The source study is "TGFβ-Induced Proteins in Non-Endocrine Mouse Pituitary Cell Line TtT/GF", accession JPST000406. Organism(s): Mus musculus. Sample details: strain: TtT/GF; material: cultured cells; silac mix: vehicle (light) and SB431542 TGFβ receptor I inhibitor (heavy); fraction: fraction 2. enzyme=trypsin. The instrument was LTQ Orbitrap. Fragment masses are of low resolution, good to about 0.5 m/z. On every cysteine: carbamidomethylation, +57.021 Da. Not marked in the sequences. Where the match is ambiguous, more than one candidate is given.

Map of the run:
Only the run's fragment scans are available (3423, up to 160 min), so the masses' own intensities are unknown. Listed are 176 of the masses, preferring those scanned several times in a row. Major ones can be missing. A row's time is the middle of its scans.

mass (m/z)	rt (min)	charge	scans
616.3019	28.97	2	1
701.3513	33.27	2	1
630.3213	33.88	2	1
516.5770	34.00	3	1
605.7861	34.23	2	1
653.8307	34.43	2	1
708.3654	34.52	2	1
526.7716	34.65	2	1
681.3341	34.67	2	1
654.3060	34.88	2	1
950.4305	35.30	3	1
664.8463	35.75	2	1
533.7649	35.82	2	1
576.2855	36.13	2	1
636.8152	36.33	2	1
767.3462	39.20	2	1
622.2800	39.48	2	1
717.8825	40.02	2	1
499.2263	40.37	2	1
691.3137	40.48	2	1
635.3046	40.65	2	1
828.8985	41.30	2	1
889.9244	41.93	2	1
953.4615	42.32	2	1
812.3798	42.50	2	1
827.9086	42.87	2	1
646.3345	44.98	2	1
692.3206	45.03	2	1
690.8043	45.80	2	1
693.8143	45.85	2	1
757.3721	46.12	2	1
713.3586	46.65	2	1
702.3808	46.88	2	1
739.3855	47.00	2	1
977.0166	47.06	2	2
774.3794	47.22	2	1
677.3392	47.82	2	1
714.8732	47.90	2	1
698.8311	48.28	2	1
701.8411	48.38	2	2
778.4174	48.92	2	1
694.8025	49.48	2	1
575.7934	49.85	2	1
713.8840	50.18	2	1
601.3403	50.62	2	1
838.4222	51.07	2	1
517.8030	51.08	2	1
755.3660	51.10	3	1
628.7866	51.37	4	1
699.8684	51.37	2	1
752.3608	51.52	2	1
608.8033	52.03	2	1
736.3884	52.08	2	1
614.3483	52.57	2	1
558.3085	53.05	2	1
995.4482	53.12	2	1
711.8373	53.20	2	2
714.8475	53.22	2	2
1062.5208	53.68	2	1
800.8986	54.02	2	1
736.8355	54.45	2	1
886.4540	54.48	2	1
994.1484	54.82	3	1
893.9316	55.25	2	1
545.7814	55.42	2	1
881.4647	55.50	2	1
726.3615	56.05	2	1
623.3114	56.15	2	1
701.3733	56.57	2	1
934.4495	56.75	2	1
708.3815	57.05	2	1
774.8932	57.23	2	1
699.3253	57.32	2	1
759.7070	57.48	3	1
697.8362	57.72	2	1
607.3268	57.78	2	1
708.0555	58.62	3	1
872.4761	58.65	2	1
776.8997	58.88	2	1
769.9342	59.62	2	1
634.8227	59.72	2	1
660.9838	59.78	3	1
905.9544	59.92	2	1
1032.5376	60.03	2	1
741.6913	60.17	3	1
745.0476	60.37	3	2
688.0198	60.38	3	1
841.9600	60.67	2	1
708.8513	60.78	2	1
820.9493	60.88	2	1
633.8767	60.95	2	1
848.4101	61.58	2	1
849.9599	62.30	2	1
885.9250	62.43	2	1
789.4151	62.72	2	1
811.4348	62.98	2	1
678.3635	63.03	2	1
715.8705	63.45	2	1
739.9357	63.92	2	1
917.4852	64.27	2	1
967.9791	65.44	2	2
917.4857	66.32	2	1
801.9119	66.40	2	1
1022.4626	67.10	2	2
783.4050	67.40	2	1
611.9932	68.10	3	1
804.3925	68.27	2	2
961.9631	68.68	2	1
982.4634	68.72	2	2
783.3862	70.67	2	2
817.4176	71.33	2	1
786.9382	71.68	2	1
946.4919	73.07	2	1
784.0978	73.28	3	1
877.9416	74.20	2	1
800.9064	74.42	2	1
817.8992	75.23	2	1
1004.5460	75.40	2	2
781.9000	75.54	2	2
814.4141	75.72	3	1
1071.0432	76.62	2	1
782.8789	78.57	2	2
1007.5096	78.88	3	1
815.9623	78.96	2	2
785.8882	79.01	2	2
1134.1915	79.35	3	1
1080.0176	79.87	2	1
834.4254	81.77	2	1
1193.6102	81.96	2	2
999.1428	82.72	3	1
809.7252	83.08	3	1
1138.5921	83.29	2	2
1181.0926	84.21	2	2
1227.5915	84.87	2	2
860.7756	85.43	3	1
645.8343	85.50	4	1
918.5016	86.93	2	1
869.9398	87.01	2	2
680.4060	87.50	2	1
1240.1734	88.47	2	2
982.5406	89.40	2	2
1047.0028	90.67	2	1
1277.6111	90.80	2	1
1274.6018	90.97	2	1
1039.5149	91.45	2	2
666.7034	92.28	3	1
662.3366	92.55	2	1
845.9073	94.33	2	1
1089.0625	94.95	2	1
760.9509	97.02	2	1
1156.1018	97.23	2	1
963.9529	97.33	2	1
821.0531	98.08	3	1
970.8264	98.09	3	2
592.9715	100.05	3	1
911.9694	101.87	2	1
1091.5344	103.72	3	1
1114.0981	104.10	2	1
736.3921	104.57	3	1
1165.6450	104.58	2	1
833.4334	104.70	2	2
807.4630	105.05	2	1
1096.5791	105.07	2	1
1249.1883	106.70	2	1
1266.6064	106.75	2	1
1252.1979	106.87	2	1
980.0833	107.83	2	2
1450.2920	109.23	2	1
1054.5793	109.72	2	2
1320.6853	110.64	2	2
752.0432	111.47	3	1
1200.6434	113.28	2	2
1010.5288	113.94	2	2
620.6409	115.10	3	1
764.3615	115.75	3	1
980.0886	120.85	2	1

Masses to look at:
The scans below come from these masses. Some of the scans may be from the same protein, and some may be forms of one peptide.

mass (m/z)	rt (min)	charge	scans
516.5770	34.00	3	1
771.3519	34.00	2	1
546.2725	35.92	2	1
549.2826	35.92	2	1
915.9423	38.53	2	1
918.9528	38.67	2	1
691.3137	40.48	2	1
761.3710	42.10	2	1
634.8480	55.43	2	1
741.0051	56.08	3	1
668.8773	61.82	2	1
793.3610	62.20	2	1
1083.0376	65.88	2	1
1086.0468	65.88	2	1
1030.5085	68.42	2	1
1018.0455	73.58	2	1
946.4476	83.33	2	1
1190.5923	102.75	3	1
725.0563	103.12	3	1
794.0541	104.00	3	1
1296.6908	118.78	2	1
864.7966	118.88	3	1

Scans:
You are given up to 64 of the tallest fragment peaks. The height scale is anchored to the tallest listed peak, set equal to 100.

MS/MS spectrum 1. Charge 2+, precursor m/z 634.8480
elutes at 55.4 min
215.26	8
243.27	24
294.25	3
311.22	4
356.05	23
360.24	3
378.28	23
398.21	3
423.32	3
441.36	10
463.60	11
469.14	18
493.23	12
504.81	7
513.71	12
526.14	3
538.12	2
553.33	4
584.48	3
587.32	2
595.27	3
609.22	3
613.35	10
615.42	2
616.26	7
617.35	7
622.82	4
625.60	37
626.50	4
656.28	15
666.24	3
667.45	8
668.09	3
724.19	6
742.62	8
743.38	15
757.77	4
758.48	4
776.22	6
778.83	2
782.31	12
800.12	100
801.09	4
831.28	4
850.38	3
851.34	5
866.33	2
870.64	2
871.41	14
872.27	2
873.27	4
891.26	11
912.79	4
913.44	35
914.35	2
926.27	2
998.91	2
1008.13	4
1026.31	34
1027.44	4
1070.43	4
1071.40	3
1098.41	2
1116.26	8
Ion assignments: 378.28 (y3 +PQK[Label:13C(6)]), 493.23 (y4 +D), 656.28 (y5 +Y), 743.38 (y6 +S), 800.12 (y7 +G), 913.44 (y8 +L), 1026.31 (y9 +L), 513.71 (y9^2+), 243.27 (b2 +IE), 356.05 (b3 +L), 469.14 (b4 +L), 526.14 (b5 +G), 613.35 (b6 +S), 776.22 (b7 +Y), 891.26 (b8 +D), 360.24 (y3-18), 782.31 (y7-18), 595.27 (b6-18), 758.48 (b7-18), 873.27 (b8-18), 1098.41 (b10-18), 215.26 (a2), 441.36 (a4), 625.60 (precursor-18^2+), 801.09 (y7 isotope), 914.35 (y8 isotope), 1027.44 (y9 isotope)
Peptide call: IELLGSYDPQK[Label:13C(6)], near certain, 99%

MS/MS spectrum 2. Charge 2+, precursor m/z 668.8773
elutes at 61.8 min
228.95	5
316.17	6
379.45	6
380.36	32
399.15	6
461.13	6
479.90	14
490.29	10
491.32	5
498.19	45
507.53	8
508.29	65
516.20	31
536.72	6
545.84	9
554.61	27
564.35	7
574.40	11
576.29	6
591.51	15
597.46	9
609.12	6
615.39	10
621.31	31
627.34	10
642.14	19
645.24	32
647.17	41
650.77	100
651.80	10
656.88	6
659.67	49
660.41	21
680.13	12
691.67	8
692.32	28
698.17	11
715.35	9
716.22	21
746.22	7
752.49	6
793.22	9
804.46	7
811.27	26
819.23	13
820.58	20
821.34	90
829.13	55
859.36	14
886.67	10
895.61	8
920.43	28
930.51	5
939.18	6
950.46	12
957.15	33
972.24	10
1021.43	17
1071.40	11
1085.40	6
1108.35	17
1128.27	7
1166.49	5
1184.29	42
Ion assignments: 380.36 (y3 +NLK[Label:13C(6)]), 508.29 (y4 +Q), 621.31 (y5 +L), 692.32 (y6 +A), 821.34 (y7 +E), 920.43 (y8 +V), 1021.43 (y9 +T), 1108.35 (y10 +S), 554.61 (y10^2+), 228.95 (b2 +DL), 316.17 (b3 +S), 516.20 (b5 +TV), 645.24 (b6 +E), 716.22 (b7 +A), 829.13 (b8 +L), 957.15 (b9 +Q), 1071.40 (b10 +N), 1184.29 (b11 +L), 490.29 (y4-18), 804.46 (y7-17), 545.84 (y10-18^2+), 399.15 (b4-18), 498.19 (b5-18), 698.17 (b7-18), 811.27 (b8-18), 939.18 (b9-18), 1166.49 (b11-18), 659.67 (precursor-18^2+)
Peptide call: DLSTVEALQNLK[Label:13C(6)], near certain, 99%

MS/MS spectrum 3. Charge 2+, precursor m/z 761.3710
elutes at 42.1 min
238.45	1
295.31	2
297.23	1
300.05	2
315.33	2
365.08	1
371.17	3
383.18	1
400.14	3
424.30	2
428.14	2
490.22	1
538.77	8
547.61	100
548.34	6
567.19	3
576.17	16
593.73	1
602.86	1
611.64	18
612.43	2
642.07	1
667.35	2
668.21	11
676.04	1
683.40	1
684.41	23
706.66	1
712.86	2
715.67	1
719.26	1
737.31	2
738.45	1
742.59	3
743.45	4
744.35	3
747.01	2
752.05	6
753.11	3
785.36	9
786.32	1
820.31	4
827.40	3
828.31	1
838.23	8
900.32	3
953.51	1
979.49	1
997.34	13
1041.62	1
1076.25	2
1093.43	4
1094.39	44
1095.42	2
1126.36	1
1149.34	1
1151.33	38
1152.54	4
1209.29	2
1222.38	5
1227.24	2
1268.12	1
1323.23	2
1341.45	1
Ion assignments: 295.31 (y3 +GGR[Label:13C(6)]), 424.30 (y4 +E), 684.41 (y6 +PY), 785.36 (y7 +T), 900.32 (y8 +D), 997.34 (y9 +P), 1094.39 (y10 +P), 547.61 (y10^2+), 1151.33 (y11 +G), 576.17 (y11^2+), 1222.38 (y12 +A), 611.64 (y12^2+), 668.21 (y13^2+ +I), 300.05 (b3 +GEI), 371.17 (b4 +A), 428.14 (b5 +G), 838.23 (b9), 1227.24 (b12 +PYE), 538.77 (y10-18^2+), 567.19 (y11-18^2+), 820.31 (b9-18), 400.14 (a5), 786.32 (y7 isotope), 1095.42 (y10 isotope)
Peptide call: GEIAGPPDTPYEGGR[Label:13C(6)], near certain, 99%

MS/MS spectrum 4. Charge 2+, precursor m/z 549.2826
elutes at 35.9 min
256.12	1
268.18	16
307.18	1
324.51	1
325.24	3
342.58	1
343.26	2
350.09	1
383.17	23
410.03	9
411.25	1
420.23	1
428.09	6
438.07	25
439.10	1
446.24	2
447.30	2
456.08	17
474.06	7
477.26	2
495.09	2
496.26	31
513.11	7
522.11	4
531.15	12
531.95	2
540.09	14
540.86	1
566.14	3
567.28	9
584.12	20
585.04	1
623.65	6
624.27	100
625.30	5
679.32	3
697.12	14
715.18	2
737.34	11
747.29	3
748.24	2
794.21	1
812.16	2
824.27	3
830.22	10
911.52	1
Ion assignments: 268.18 (y2 +SR[Label:13C(6)]), 383.17 (y3 +D), 496.26 (y4 +I), 567.28 (y5 +A), 624.27 (y6 +G), 737.34 (y7 +I), 824.27 (y8 +S), 474.06 (b5), 531.15 (b6 +G), 830.22 (b9 +AID), 513.11 (b6-18), 584.12 (b7-18), 456.08 (b5-18 or y9^2+), 540.09 (precursor-18^2+), 585.04 (b7-18 isotope), 625.30 (y6 isotope)
Peptide call: EGSSIGAIDSR[Label:13C(6)], near certain, 99%

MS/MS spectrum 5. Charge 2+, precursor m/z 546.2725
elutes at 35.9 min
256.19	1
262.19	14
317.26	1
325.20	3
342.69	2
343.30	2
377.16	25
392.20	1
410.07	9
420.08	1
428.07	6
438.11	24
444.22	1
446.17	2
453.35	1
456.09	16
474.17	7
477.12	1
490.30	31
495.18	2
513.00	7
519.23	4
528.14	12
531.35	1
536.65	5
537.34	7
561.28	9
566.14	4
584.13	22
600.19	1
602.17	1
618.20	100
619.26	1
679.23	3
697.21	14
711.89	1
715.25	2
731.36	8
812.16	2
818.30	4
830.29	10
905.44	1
Relative to scan 4, the neutral mass is about 6.02 Da lighter. Shared peaks include scan 4's b5 and b9. Shifted by that mass: scan 4's y2 to 262.19, y3 to 377.16, y4 to 490.30, y5 to 561.28, y6 to 618.20.
Ion assignments: 262.19 (y2 +SR), 377.16 (y3 +D), 490.30 (y4 +I), 561.28 (y5 +A), 618.20 (y6 +G), 731.36 (y7 +I), 818.30 (y8 +S), 410.07 (y8^2+), 474.17 (b5), 830.29 (b9), 456.09 (b5-18), 513.00 (b6-18), 584.13 (b7-18), 697.21 (b8-18), 537.34 (precursor-18^2+), 619.26 (y6 isotope)
Peptide call: EGSSIGAIDSR, near certain, 99%

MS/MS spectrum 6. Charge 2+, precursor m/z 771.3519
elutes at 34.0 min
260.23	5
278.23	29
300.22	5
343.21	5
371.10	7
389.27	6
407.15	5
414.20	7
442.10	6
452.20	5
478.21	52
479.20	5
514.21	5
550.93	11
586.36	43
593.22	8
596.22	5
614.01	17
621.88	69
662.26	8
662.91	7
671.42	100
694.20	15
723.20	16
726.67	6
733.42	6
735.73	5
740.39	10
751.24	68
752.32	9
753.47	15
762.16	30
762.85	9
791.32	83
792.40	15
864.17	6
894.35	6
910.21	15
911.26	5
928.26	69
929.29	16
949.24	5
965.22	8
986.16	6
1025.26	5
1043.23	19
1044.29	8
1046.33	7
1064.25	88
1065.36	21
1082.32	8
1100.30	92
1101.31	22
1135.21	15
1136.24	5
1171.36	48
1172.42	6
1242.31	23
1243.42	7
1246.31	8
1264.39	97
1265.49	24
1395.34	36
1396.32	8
Ion assignments: 278.23 (y2 +MK), 407.15 (y3 +E), 478.21 (y4 +A), 593.22 (y5 +D), 694.20 (y6 +T), 791.32 (y7 +P), 928.26 (y8 +H), 1043.23 (y9 +D), 1100.30 (y10 +G), 550.93 (y10^2+), 1171.36 (y11 +A), 586.36 (y11^2+), 1242.31 (y12 +A), 621.88 (y12^2+), 671.42 (y13^2+ +V), 735.73 (y14^2+ +E), 300.22 (b3 +AEV), 371.10 (b4 +A), 442.10 (b5 +A), 614.01 (b7 +GD), 751.24 (b8 +H), 949.24 (b10 +PT), 1064.25 (b11 +D), 1135.21 (b12 +A), 1264.39 (b13 +E), 1395.34 (b14 +M), 910.21 (y8-18), 1025.26 (y9-18), 1082.32 (y10-18), 662.26 (y13-18^2+), 726.67 (y14-18^2+), 596.22 (b7-18), 1046.33 (b11-18), 1246.31 (b13-18), 343.21 (a4), 414.20 (a5), 723.20 (a8), 762.16 (precursor-18^2+), 479.20 (y4 isotope), 752.32 (b8 isotope), 792.40 (y7 isotope), 929.29 (y8 isotope), 1044.29 (y9 isotope), 1065.36 (b11 isotope), 1101.31 (y10 isotope), 1136.24 (b12 isotope), 1172.42 (y11 isotope), 1243.42 (y12 isotope), 1265.49 (b13 isotope), 1396.32 (b14 isotope)
Peptide call: AEVAAGDHPTDAEMK, near certain, 99%

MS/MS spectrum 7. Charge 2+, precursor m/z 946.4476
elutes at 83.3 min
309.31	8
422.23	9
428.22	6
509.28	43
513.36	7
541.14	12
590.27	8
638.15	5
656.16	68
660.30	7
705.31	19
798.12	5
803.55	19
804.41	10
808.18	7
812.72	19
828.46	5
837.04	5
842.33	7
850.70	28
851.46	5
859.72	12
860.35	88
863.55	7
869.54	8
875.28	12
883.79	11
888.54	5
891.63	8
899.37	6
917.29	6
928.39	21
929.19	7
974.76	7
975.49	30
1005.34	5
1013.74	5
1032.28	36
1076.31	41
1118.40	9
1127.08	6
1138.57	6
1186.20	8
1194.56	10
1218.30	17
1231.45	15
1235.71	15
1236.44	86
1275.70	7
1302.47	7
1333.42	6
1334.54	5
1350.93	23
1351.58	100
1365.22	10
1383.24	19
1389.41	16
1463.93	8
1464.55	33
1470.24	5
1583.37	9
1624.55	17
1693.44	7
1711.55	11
Ion assignments: 309.31 (y2 +QR[Label:13C(6)]), 422.23 (y3 +L), 509.28 (y4 +S), 803.55 (y6 +FF), 860.35 (y7 +G), 975.49 (y8 +D), 1076.31 (y9 +T), 1236.44 (y10 +C), 1351.58 (y11 +D), 1464.55 (y12 +I), 1624.55 (y13 +C), 812.72 (y13^2+), 869.54 (y14^2+ +L), 428.22 (b4), 541.14 (b5 +I), 917.29 (b8 +DCT), 1032.28 (b9 +D), 1383.24 (b12 +GFF), 1583.37 (b14 +SL), 1711.55 (b15 +Q), 842.33 (y7-18), 1333.42 (y11-18), 798.12 (b7-18), 899.37 (b8-18), 1693.44 (b15-18), 656.16 (y5 or b6), 1218.30 (b11-18 or y10-18), 804.41 (y6 isotope)
Peptide call: GPLCIDCTDGFFSLQR[Label:13C(6)], near certain, 99%

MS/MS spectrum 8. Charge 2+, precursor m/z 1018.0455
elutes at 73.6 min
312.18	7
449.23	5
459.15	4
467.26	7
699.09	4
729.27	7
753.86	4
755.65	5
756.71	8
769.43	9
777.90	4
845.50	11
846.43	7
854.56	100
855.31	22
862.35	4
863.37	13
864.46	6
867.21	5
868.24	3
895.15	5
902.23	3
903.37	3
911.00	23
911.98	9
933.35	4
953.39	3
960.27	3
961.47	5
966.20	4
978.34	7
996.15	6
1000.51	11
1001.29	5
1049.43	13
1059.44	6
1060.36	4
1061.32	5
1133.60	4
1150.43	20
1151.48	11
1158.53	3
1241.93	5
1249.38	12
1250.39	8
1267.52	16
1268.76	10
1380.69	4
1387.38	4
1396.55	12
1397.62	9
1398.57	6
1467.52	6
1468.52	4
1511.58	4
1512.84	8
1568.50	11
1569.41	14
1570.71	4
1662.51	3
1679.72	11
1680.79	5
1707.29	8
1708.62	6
Ion assignments: 467.26 (y4), 729.27 (y6 +FD), 863.37 (y7 +K[Label:13C(6)]), 978.34 (y8 +D), 1049.43 (y9 +A), 1150.43 (y10 +T), 1249.38 (y11 +V), 1396.55 (y12 +F), 1511.58 (y13 +D), 854.56 (y15^2+ +PV), 911.00 (y16^2+ +L), 960.27 (y8-18), 845.50 (y15-18^2+), 1679.72 (b15-18), 864.46 (y7 isotope), 1151.48 (y10 isotope), 1250.39 (y11 isotope), 1397.62 (y12 isotope)
Peptide call: ITLPVDFVTADK[Label:13C(6)]FDENAK[Label:13C(6)], near certain, 99%

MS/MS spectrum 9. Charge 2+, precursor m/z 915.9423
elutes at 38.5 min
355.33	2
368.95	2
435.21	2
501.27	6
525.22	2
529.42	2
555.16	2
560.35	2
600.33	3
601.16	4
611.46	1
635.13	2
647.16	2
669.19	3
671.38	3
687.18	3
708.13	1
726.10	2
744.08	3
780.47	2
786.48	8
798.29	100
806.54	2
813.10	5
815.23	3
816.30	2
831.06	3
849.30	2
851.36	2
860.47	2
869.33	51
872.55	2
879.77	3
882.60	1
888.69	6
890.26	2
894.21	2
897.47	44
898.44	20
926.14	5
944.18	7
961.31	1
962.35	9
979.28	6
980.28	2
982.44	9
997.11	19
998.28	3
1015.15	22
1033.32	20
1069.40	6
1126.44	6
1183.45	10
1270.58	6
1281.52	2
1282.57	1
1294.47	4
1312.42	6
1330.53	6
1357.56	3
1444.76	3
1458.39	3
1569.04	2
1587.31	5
Ion assignments: 501.27 (y4), 600.33 (y5 +V), 798.29 (y7 +PT), 869.33 (y8 +A), 982.44 (y9 +L), 1069.40 (y10 +S), 1126.44 (y11 +G), 1183.45 (y12 +G), 1270.58 (y13 +S), 1357.56 (y14 +S), 849.30 (b9), 962.35 (b10 +L), 1033.32 (b11 +A), 1330.53 (b14 +PTV), 368.95 (b3-18), 687.18 (b7-18), 744.08 (b8-18), 944.18 (b10-18), 1312.42 (b14-18)
Peptide call: EQESSSGGSLAPTVQEPK, near certain, 99%

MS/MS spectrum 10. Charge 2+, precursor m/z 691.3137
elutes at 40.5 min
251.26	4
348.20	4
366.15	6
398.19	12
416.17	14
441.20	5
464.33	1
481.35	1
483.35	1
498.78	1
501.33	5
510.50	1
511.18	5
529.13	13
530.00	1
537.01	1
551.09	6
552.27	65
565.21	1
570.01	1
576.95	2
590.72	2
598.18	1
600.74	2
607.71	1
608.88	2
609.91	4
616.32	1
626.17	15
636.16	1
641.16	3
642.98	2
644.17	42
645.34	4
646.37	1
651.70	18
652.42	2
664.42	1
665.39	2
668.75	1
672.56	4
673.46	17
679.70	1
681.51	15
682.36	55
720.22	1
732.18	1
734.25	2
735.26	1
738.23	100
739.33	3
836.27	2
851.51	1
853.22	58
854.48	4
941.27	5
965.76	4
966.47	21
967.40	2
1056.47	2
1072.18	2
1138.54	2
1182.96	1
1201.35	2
Ion assignments: 441.20 (y3 +MER[Label:13C(6)]), 641.16 (y5 +AE), 738.23 (y6 +P), 853.22 (y7 +D), 966.47 (y8 +L), 552.27 (y9^2+ +H), 609.91 (y10^2+ +D), 416.17 (b3 +YDH), 529.13 (b4 +L), 644.17 (b5 +D), 941.27 (b8 +PAE), 600.74 (y10-18^2+), 398.19 (b3-18), 511.18 (b4-18), 626.17 (b5-18), 501.33 (a4), 682.36 (precursor-18^2+), 530.00 (b4 isotope), 645.34 (b5 isotope), 739.33 (y6 isotope), 967.40 (y8 isotope)
Peptide call: YDHLDPAEMER[Label:13C(6)], near certain, 99%

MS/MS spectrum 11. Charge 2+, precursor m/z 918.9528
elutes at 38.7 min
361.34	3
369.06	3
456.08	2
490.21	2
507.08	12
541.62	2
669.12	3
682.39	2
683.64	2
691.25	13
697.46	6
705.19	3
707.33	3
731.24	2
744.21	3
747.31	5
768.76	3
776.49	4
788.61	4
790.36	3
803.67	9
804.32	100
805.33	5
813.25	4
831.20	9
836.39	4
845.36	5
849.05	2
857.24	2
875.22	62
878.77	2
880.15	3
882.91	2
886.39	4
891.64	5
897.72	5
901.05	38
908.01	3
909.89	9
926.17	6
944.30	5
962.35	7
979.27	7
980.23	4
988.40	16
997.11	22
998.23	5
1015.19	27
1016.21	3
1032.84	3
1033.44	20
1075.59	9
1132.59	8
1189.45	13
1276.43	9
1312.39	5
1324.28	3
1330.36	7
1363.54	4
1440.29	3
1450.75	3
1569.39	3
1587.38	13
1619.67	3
Relative to scan 9, the neutral mass is about 6.02 Da heavier. Recurring here: scan 9's b9, b10, b11 and b14. Moved by the same mass: that scan's y4 to 507.08, y7 to 804.32, y8 to 875.22, y9 to 988.40, y10 to 1075.59.
Ion assignments: 507.08 (y4), 707.33 (y6 +TV), 804.32 (y7 +P), 875.22 (y8 +A), 988.40 (y9 +L), 1075.59 (y10 +S), 1132.59 (y11 +G), 1189.45 (y12 +G), 1276.43 (y13 +S), 1363.54 (y14 +S), 682.39 (y14^2+), 1450.75 (y15 +S), 790.36 (y16^2+ +E), 705.19 (b7), 849.05 (b9 +GS), 962.35 (b10 +L), 1033.44 (b11 +A), 1330.36 (b14 +PTV), 1587.38 (b16 +QE), 490.21 (y4-17), 857.24 (y8-18), 369.06 (b3-18), 456.08 (b4-18), 744.21 (b8-18), 831.20 (b9-18), 944.30 (b10-18), 1015.19 (b11-18), 1312.39 (b14-18), 1569.39 (b16-18), 909.89 (precursor-18^2+), 805.33 (y7 isotope)
Peptide call: EQESSSGGSLAPTVQEPK[Label:13C(6)], near certain, 99%

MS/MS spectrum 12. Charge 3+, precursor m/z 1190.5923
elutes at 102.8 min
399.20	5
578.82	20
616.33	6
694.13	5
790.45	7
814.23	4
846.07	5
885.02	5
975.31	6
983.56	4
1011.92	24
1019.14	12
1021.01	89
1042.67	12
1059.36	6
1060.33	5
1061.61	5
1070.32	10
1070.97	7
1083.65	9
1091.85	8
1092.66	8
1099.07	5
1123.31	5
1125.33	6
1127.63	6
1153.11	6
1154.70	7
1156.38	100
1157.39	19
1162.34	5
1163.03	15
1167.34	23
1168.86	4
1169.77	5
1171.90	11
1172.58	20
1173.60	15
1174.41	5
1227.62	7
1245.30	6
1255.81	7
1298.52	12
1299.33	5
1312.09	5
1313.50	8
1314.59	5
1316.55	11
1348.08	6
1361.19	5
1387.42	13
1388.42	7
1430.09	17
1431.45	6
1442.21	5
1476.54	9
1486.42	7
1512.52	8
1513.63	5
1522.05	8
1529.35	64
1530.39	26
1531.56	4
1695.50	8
Ion assignments: 399.20 (y3 +FAR[Label:13C(6)]), 1059.36 (y9), 1156.38 (y10 +P), 578.82 (y10^2+), 1387.42 (y12 +CA), 694.13 (y12^2+), 1486.42 (y13 +V), 1021.01 (y19^2+), 1070.32 (y20^2+ +V), 1127.63 (y21^2+ +N), 1312.09 (y25^2+), 846.07 (b7), 1245.30 (b11), 1316.55 (b12 +A), 1529.35 (b14 +NV), 1042.67 (b20^2+), 1091.85 (b21^2+ +V), 1171.90 (b22^2+ +C), 1695.50 (b32^2+), 1011.92 (y19-18^2+), 1298.52 (b12-18), 1512.52 (b14-17), 1163.03 (y22^2+ or b22-18^2+), 1157.39 (y10 isotope), 1388.42 (y12 isotope), 1513.63 (b14-17 isotope), 1530.39 (b14 isotope)
Peptide call: CLGELICTLNAANVPAGTEVVCAPPTAYIDFAR[Label:13C(6)], near certain, 99%

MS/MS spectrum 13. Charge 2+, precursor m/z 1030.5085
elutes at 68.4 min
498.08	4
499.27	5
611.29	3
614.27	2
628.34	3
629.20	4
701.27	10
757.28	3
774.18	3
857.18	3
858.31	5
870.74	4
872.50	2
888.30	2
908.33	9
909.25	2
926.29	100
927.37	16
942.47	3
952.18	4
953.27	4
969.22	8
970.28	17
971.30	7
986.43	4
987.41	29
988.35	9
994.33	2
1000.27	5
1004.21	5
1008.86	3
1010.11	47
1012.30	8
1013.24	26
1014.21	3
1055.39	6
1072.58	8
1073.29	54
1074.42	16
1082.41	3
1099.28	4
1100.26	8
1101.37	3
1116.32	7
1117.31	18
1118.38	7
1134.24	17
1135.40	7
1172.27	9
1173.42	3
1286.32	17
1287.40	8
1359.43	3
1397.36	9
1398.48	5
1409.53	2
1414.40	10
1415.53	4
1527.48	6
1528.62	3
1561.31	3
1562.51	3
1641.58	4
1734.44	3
Ion assignments: 614.27 (y6), 701.27 (y7 +S), 926.29 (y9 +PQ), 1073.29 (y10 +F), 1172.27 (y11 +V), 1286.32 (y12 +N), 1414.40 (y13 +Q), 1527.48 (y14 +I), 774.18 (b7), 888.30 (b8 +N), 987.41 (b9 +V), 1134.24 (b10 +F), 1359.43 (b12 +PQ), 908.33 (y9-18), 1055.39 (y10-18), 1397.36 (y13-17), 628.34 (b6-18), 629.20 (b6-17), 757.28 (b7-17), 969.22 (b9-18), 970.28 (b9-17), 1116.32 (b10-18), 1117.31 (b10-17), 927.37 (y9 isotope), 971.30 (b9-17 isotope), 988.35 (b9 isotope), 1074.42 (y10 isotope), 1118.38 (b10-17 isotope), 1135.40 (b10 isotope), 1173.42 (y11 isotope), 1287.40 (y12 isotope), 1398.48 (y13-17 isotope), 1415.53 (y13 isotope), 1528.62 (y14 isotope)
Peptide call: IGNFTIQNVFPQSDGDSSK[Label:13C(6)], near certain, 99%

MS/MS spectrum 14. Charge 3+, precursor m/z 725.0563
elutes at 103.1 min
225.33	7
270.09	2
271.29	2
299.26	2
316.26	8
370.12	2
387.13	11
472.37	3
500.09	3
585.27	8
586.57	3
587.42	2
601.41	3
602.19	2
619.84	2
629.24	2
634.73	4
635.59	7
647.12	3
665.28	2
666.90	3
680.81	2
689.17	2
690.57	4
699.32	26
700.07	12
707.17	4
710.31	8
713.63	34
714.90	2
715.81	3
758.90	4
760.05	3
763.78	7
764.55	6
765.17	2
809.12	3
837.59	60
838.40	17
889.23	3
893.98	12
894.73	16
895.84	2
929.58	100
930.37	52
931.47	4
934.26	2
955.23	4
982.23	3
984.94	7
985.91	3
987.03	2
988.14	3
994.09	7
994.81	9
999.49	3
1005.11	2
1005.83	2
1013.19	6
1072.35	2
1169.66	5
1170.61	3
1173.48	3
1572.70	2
Ion assignments: 1169.66 (y10), 585.27 (y10^2+), 837.59 (y14^2+), 893.98 (y15^2+ +L), 929.58 (y16^2+ +A), 994.09 (y17^2+ +E), 316.26 (b2 +WE), 387.13 (b3 +A), 500.09 (b4 +L), 647.12 (b5 +F), 699.32 (y12^2+ or y6-18), 1170.61 (y10 isotope)
Peptide call: WEALFEEVPELLTEAEK[Label:13C(6)]K[Label:13C(6)], near certain, 99%

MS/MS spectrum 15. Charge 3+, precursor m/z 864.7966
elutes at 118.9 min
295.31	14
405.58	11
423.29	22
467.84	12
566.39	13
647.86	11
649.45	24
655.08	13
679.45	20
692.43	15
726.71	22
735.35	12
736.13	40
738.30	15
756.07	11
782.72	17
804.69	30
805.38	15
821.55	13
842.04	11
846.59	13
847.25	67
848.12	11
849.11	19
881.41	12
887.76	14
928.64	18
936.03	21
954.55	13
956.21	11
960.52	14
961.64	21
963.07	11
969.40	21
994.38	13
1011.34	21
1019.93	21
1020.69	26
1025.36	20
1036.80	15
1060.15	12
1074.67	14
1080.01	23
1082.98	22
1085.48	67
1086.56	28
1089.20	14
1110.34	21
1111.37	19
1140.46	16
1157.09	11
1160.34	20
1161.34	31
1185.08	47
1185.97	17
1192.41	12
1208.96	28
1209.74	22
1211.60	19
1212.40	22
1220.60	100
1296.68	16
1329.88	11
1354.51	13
Ion assignments: 423.29 (y4), 736.13 (y7 +SLI), 1025.36 (y10 +SAM), 1140.46 (y11 +D), 692.43 (y14^2+ +SGV), 969.40 (y20^2+), 1082.98 (y22^2+ +NL), 655.08 (b6), 1011.34 (b10), 1110.34 (b11 +V), 726.71 (b15^2+), 1085.48 (b22^2+), 1185.08 (b24^2+ +QA), 1220.60 (b25^2+ +A), 994.38 (b10-17), 1192.41 (b12-17), 1019.93 (b21-18^2+), 1211.60 (b25-18^2+), 1296.68 (y13 or b13), 1111.37 (b11 isotope)
Peptide call: AEVQNLGGELVVSGVDSAMSLIQAAK[Label:13C(6)], near certain, 99%

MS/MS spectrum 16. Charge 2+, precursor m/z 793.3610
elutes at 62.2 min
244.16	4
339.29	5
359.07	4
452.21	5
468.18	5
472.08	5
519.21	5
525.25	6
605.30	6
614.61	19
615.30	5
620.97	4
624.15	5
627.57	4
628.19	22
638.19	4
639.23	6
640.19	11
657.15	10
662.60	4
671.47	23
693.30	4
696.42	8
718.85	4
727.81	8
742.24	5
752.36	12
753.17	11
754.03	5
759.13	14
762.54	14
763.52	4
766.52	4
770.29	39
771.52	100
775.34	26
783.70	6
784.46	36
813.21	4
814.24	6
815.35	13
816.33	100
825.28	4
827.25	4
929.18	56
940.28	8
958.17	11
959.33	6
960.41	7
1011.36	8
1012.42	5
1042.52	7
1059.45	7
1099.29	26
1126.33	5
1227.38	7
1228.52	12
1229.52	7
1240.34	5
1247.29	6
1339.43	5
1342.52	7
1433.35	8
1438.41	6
Ion assignments: 468.18 (y4), 628.19 (y5 +C), 759.13 (y6 +M), 816.33 (y7 +G), 929.18 (y8 +L), 1042.52 (y9 +L), 1099.29 (y10 +G), 1227.38 (y11 +Q), 614.61 (y11^2+), 1342.52 (y12 +D), 671.47 (y12^2+), 359.07 (b3 +GWD), 657.15 (b6 +QGL), 770.29 (b7 +L), 827.25 (b8 +G), 958.17 (b9 +M), 1247.29 (b11 +CE), 1433.35 (b13 +GE), 639.23 (b6-18), 640.19 (b6-17), 752.36 (b7-18), 940.28 (b9-18), 784.46 (precursor-18^2+), 959.33 (b9 isotope)
Peptide call: GWDQGLLGMCEGEK[Label:13C(6)], near certain, 99%

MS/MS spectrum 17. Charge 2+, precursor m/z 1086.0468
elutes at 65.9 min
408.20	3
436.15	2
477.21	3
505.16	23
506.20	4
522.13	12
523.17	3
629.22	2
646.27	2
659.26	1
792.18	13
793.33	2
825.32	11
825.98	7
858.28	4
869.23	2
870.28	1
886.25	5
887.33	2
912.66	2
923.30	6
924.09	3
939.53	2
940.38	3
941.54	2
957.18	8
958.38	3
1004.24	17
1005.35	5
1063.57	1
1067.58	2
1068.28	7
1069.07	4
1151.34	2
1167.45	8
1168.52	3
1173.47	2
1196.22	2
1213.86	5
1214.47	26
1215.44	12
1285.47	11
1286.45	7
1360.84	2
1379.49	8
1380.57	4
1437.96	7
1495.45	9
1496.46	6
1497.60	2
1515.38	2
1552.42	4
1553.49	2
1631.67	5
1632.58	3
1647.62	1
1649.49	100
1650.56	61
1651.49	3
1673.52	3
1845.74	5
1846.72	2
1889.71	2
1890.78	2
Ion assignments: 792.18 (y6), 1004.24 (y8 +PD), 1214.47 (y10 +PL), 1285.47 (y11 +A), 1495.45 (y13 +PL), 1649.49 (y15 +PG), 825.32 (y15^2+), 1845.74 (y17 +PV), 923.30 (y17^2+), 522.13 (b6), 886.25 (b10), 957.18 (b11 +A), 1167.45 (b13 +PL), 1379.49 (b15 +PD), 1673.52 (b17 +YM), 1889.71 (b19 +SE), 1631.67 (y15-18), 505.16 (b6-17), 869.23 (b10-17), 940.38 (b11-17), 858.28 (a10), 506.20 (b6-17 isotope), 523.17 (b6 isotope), 793.33 (y6 isotope), 887.33 (b10 isotope), 941.54 (b11-17 isotope), 958.38 (b11 isotope), 1005.35 (y8 isotope), 1168.52 (b13 isotope), 1215.44 (y10 isotope), 1286.45 (y11 isotope), 1496.46 (y13 isotope), 1650.56 (y15 isotope), 1846.72 (y17 isotope), 1890.78 (b19 isotope)
Peptide call: GPGNPVPGPLAPLPDYMSEEK[Label:13C(6)], near certain, 99%

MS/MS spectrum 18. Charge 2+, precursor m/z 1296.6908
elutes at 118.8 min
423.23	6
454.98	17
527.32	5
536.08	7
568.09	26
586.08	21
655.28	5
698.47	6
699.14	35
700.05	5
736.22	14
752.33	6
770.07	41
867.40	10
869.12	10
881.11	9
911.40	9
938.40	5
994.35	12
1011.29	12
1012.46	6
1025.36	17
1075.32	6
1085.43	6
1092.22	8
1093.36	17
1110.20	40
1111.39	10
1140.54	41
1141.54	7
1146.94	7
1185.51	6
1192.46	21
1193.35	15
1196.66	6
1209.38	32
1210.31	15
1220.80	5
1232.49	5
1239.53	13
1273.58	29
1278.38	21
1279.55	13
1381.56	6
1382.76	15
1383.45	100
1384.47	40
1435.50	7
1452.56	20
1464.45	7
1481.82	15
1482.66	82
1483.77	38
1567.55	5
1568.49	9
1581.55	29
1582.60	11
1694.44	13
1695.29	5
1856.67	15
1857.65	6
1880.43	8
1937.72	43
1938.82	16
Same neutral mass as scan 15, in a different charge state and at about the same time. The peaks in common include that scan's b6, b10, b11, y4, y7, y10 and y11.
Ion assignments: 423.23 (y4), 536.08 (y5 +I), 736.22 (y7 +SL), 867.40 (y8 +M), 938.40 (y9 +A), 1025.36 (y10 +S), 1140.54 (y11 +D), 1239.53 (y12 +V), 1383.45 (y14 +SG), 1482.66 (y15 +V), 1581.55 (y16 +V), 1937.72 (y20), 1146.94 (y23^2+ +QNL), 1196.66 (y24^2+ +V), 655.28 (b6), 1011.29 (b10), 1110.20 (b11 +V), 1209.38 (b12 +V), 1452.56 (b15 +SGV), 1567.55 (b16 +D), 1856.67 (b19 +SAM), 1464.45 (y15-18), 752.33 (b8-17), 881.11 (b9-17), 994.35 (b10-17), 1092.22 (b11-18), 1093.36 (b11-17), 1192.46 (b12-17), 1435.50 (b15-17), 1278.38 (b13-18 or y13-18), 1012.46 (b10 isotope), 1111.39 (b11 isotope), 1141.54 (y11 isotope), 1193.35 (b12-17 isotope), 1210.31 (b12 isotope), 1384.47 (y14 isotope), 1483.77 (y15 isotope), 1582.60 (y16 isotope), 1857.65 (b19 isotope), 1938.82 (y20 isotope)
Peptide call: AEVQNLGGELVVSGVDSAMSLIQAAK[Label:13C(6)], near certain, 99%

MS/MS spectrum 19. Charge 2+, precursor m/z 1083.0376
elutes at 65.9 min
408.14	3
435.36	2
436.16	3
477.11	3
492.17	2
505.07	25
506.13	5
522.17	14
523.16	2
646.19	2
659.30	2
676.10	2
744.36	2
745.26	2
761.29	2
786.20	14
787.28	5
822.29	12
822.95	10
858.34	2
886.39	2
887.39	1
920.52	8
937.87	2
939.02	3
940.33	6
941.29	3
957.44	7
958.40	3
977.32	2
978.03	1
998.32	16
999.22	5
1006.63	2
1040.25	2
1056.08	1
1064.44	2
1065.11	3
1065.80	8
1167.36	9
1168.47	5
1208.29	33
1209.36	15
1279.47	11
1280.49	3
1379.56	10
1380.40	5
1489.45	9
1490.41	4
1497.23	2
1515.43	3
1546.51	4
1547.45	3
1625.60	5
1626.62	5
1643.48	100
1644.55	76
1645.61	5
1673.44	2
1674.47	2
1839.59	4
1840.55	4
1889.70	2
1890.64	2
Compared with scan 17, the neutral mass is about 6.02 Da lighter. Shared peaks include scan 17's b6, b10, b11, b13, b15 and b19. Shifted by that mass: scan 17's y6 to 786.20, y8 to 998.32, y10 to 1208.29, y11 to 1279.47, y13 to 1489.45.
Ion assignments: 492.17 (y4), 786.20 (y6 +YM), 998.32 (y8 +PD), 1208.29 (y10 +PL), 1279.47 (y11 +A), 1489.45 (y13 +PL), 1546.51 (y14 +G), 1643.48 (y15 +P), 822.29 (y15^2+), 1839.59 (y17 +PV), 920.52 (y17^2+), 522.17 (b6), 886.39 (b10), 957.44 (b11 +A), 1167.36 (b13 +PL), 1379.56 (b15 +PD), 1889.70 (b19), 1625.60 (y15-18), 505.07 (b6-17), 940.33 (b11-17), 858.34 (a10), 506.13 (b6-17 isotope), 523.16 (b6 isotope), 787.28 (y6 isotope), 887.39 (b10 isotope), 941.29 (b11-17 isotope), 958.40 (b11 isotope), 999.22 (y8 isotope), 1168.47 (b13 isotope), 1209.36 (y10 isotope), 1280.49 (y11 isotope), 1380.40 (b15 isotope), 1490.41 (y13 isotope), 1547.45 (y14 isotope), 1644.55 (y15 isotope), 1840.55 (y17 isotope), 1890.64 (b19 isotope)
Peptide call: GPGNPVPGPLAPLPDYMSEEK, near certain, 99%

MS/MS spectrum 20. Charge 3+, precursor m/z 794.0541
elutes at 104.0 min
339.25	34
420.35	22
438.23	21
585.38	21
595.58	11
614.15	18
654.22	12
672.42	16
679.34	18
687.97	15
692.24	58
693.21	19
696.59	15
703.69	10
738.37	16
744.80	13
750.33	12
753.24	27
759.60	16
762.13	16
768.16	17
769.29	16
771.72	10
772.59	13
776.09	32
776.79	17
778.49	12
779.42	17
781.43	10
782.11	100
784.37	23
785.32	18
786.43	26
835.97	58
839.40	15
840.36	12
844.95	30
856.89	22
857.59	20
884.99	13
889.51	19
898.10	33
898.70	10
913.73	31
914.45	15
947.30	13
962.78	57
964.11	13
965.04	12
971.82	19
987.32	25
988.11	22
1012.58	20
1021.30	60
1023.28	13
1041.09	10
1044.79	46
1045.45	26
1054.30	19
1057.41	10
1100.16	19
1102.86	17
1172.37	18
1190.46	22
Ion assignments: 339.25 (y3 +GTR[Label:13C(6)]), 438.23 (y4 +V), 585.38 (y5 +F), 672.42 (y6 +S), 786.43 (y7 +N), 857.59 (y8 +A), 844.95 (y16^2+), 1054.30 (y20^2+), 692.24 (b6), 779.42 (b7 +S), 898.10 (b17^2+), 971.82 (b18^2+ +F), 1021.30 (b19^2+ +V), 839.40 (y8-18), 947.30 (b9-17), 889.51 (b17-18^2+), 962.78 (b18-18^2+), 1012.58 (b19-18^2+), 1041.09 (b20-18^2+), 595.58 (y11^2+ or b11^2+), 835.97 (y16-18^2+ or b8), 1190.46 (y11 or b11), 693.21 (b6 isotope)
Peptide call: LCDFGVSGQLIDSMANSFVGTR[Label:13C(6)], near certain, 99%

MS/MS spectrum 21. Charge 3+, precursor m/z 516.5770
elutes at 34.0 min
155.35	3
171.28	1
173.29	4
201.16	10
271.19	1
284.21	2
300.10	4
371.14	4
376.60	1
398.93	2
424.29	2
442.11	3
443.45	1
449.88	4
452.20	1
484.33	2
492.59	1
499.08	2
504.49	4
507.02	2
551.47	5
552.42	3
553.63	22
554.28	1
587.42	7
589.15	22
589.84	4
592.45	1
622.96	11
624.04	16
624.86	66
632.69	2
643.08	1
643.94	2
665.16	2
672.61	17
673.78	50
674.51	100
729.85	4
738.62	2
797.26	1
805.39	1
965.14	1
Relative to scan 6, the neutral mass is about 6.02 Da heavier. Recurring here: scan 6's b3, b4 and b5. Shifted by that mass, divided by the ion's charge: scan 6's y2 to 284.21, y10^2+ to 553.63, y11^2+ to 589.15, y12^2+ to 624.86, y13^2+ to 674.51.
Ion assignments: 284.21 (y2 +MK[Label:13C(6)]), 553.63 (y10^2+), 589.15 (y11^2+ +A), 624.86 (y12^2+ +A), 674.51 (y13^2+ +V), 449.88 (y13^3+), 201.16 (b2 +AE), 300.10 (b3 +V), 371.14 (b4 +A), 442.11 (b5 +A), 632.69 (b13^2+), 729.85 (y14-18^2+)
Peptide call: AEVAAGDHPTDAEMK[Label:13C(6)], near certain, 99%

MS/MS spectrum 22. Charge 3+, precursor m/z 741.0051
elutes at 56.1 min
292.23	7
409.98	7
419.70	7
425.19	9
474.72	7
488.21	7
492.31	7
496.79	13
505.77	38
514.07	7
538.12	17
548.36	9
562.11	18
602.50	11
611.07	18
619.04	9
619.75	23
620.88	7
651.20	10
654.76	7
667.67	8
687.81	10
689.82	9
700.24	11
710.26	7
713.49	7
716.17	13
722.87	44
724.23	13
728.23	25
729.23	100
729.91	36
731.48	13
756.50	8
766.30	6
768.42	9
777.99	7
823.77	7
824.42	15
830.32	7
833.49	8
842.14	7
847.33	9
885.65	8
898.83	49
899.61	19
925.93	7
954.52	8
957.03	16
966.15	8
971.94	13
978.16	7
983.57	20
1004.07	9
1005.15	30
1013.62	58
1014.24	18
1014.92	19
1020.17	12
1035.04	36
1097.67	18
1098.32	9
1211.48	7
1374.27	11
Ion assignments: 651.20 (y6), 766.30 (y7 +D), 983.57 (y9 +CG), 492.31 (y9^2+), 1098.32 (y10 +D), 1211.48 (y11 +L), 687.81 (y12^2+ +Y), 756.50 (y13^2+ +H), 898.83 (y16^2+ +LGD), 1013.62 (y18^2+ +DD), 425.19 (b4), 710.26 (b7 +LGD), 847.33 (b8 +H), 505.77 (b9^2+ +Y), 619.75 (b11^2+ +LD), 700.24 (b12^2+ +C), 728.23 (b13^2+ +G), 885.65 (b16^2+ +DLS), 1035.04 (b19^2+ +NAL), 1005.15 (y18-18^2+), 538.12 (b5 or y5), 833.49 (b15-18^2+ or y15-18^2+)
Peptide call: GHDDLGDHYLDCGDLSNALK[Label:13C(6)], near certain, 99%

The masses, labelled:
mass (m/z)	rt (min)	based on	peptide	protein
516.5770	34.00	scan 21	AEVAAGDHPTDAEMK[Label:13C(6)]	Fkbp4
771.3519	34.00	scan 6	AEVAAGDHPTDAEMK	Fkbp4
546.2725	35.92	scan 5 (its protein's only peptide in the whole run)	EGSSIGAIDSR	Cs (rests on one peptide)
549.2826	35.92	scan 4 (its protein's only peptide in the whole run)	EGSSIGAIDSR[Label:13C(6)]	Cs (rests on one peptide)
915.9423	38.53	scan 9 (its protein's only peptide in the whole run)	EQESSSGGSLAPTVQEPK	Tmx3 (rests on one peptide)
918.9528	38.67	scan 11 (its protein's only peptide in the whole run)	EQESSSGGSLAPTVQEPK[Label:13C(6)]	Tmx3 (rests on one peptide)
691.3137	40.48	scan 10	YDHLDPAEMER[Label:13C(6)]	Hspa4l
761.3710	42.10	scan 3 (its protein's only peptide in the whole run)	GEIAGPPDTPYEGGR[Label:13C(6)]	Ube2k (rests on one peptide)
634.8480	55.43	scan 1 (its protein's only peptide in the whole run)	IELLGSYDPQK[Label:13C(6)]	Acp1 (rests on one peptide)
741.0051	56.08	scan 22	GHDDLGDHYLDCGDLSNALK[Label:13C(6)]	Gps1
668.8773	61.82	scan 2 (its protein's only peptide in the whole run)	DLSTVEALQNLK[Label:13C(6)]	Anp32e (rests on one peptide)
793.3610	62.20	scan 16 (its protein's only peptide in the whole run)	GWDQGLLGMCEGEK[Label:13C(6)]	Fkbp2 (rests on one peptide)
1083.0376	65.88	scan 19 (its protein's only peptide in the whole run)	GPGNPVPGPLAPLPDYMSEEK	Prpf8 (rests on one peptide)
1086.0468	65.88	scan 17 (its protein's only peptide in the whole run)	GPGNPVPGPLAPLPDYMSEEK[Label:13C(6)]	Prpf8 (rests on one peptide)
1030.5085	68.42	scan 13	IGNFTIQNVFPQSDGDSSK[Label:13C(6)]	Hspa4l
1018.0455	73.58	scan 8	ITLPVDFVTADK[Label:13C(6)]FDENAK[Label:13C(6)]	Pgk1
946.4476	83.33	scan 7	GPLCIDCTDGFFSLQR[Label:13C(6)]	Creld2
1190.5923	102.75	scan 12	CLGELICTLNAANVPAGTEVVCAPPTAYIDFAR[Label:13C(6)]	Tpi1
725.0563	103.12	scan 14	WEALFEEVPELLTEAEK[Label:13C(6)]K[Label:13C(6)]	Atic
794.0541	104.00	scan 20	LCDFGVSGQLIDSMANSFVGTR[Label:13C(6)]	Map2k1 (or a close relative)
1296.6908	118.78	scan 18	AEVQNLGGELVVSGVDSAMSLIQAAK[Label:13C(6)]	Ctnna1
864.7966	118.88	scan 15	AEVQNLGGELVVSGVDSAMSLIQAAK[Label:13C(6)]	Ctnna1

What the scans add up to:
- Scans 10 and 13: 2 peptides of Heat shock 70 kDa protein 4L (Hspa4l, P48722). These scans cover residues 459-477 and 726-736 of its 838 residues.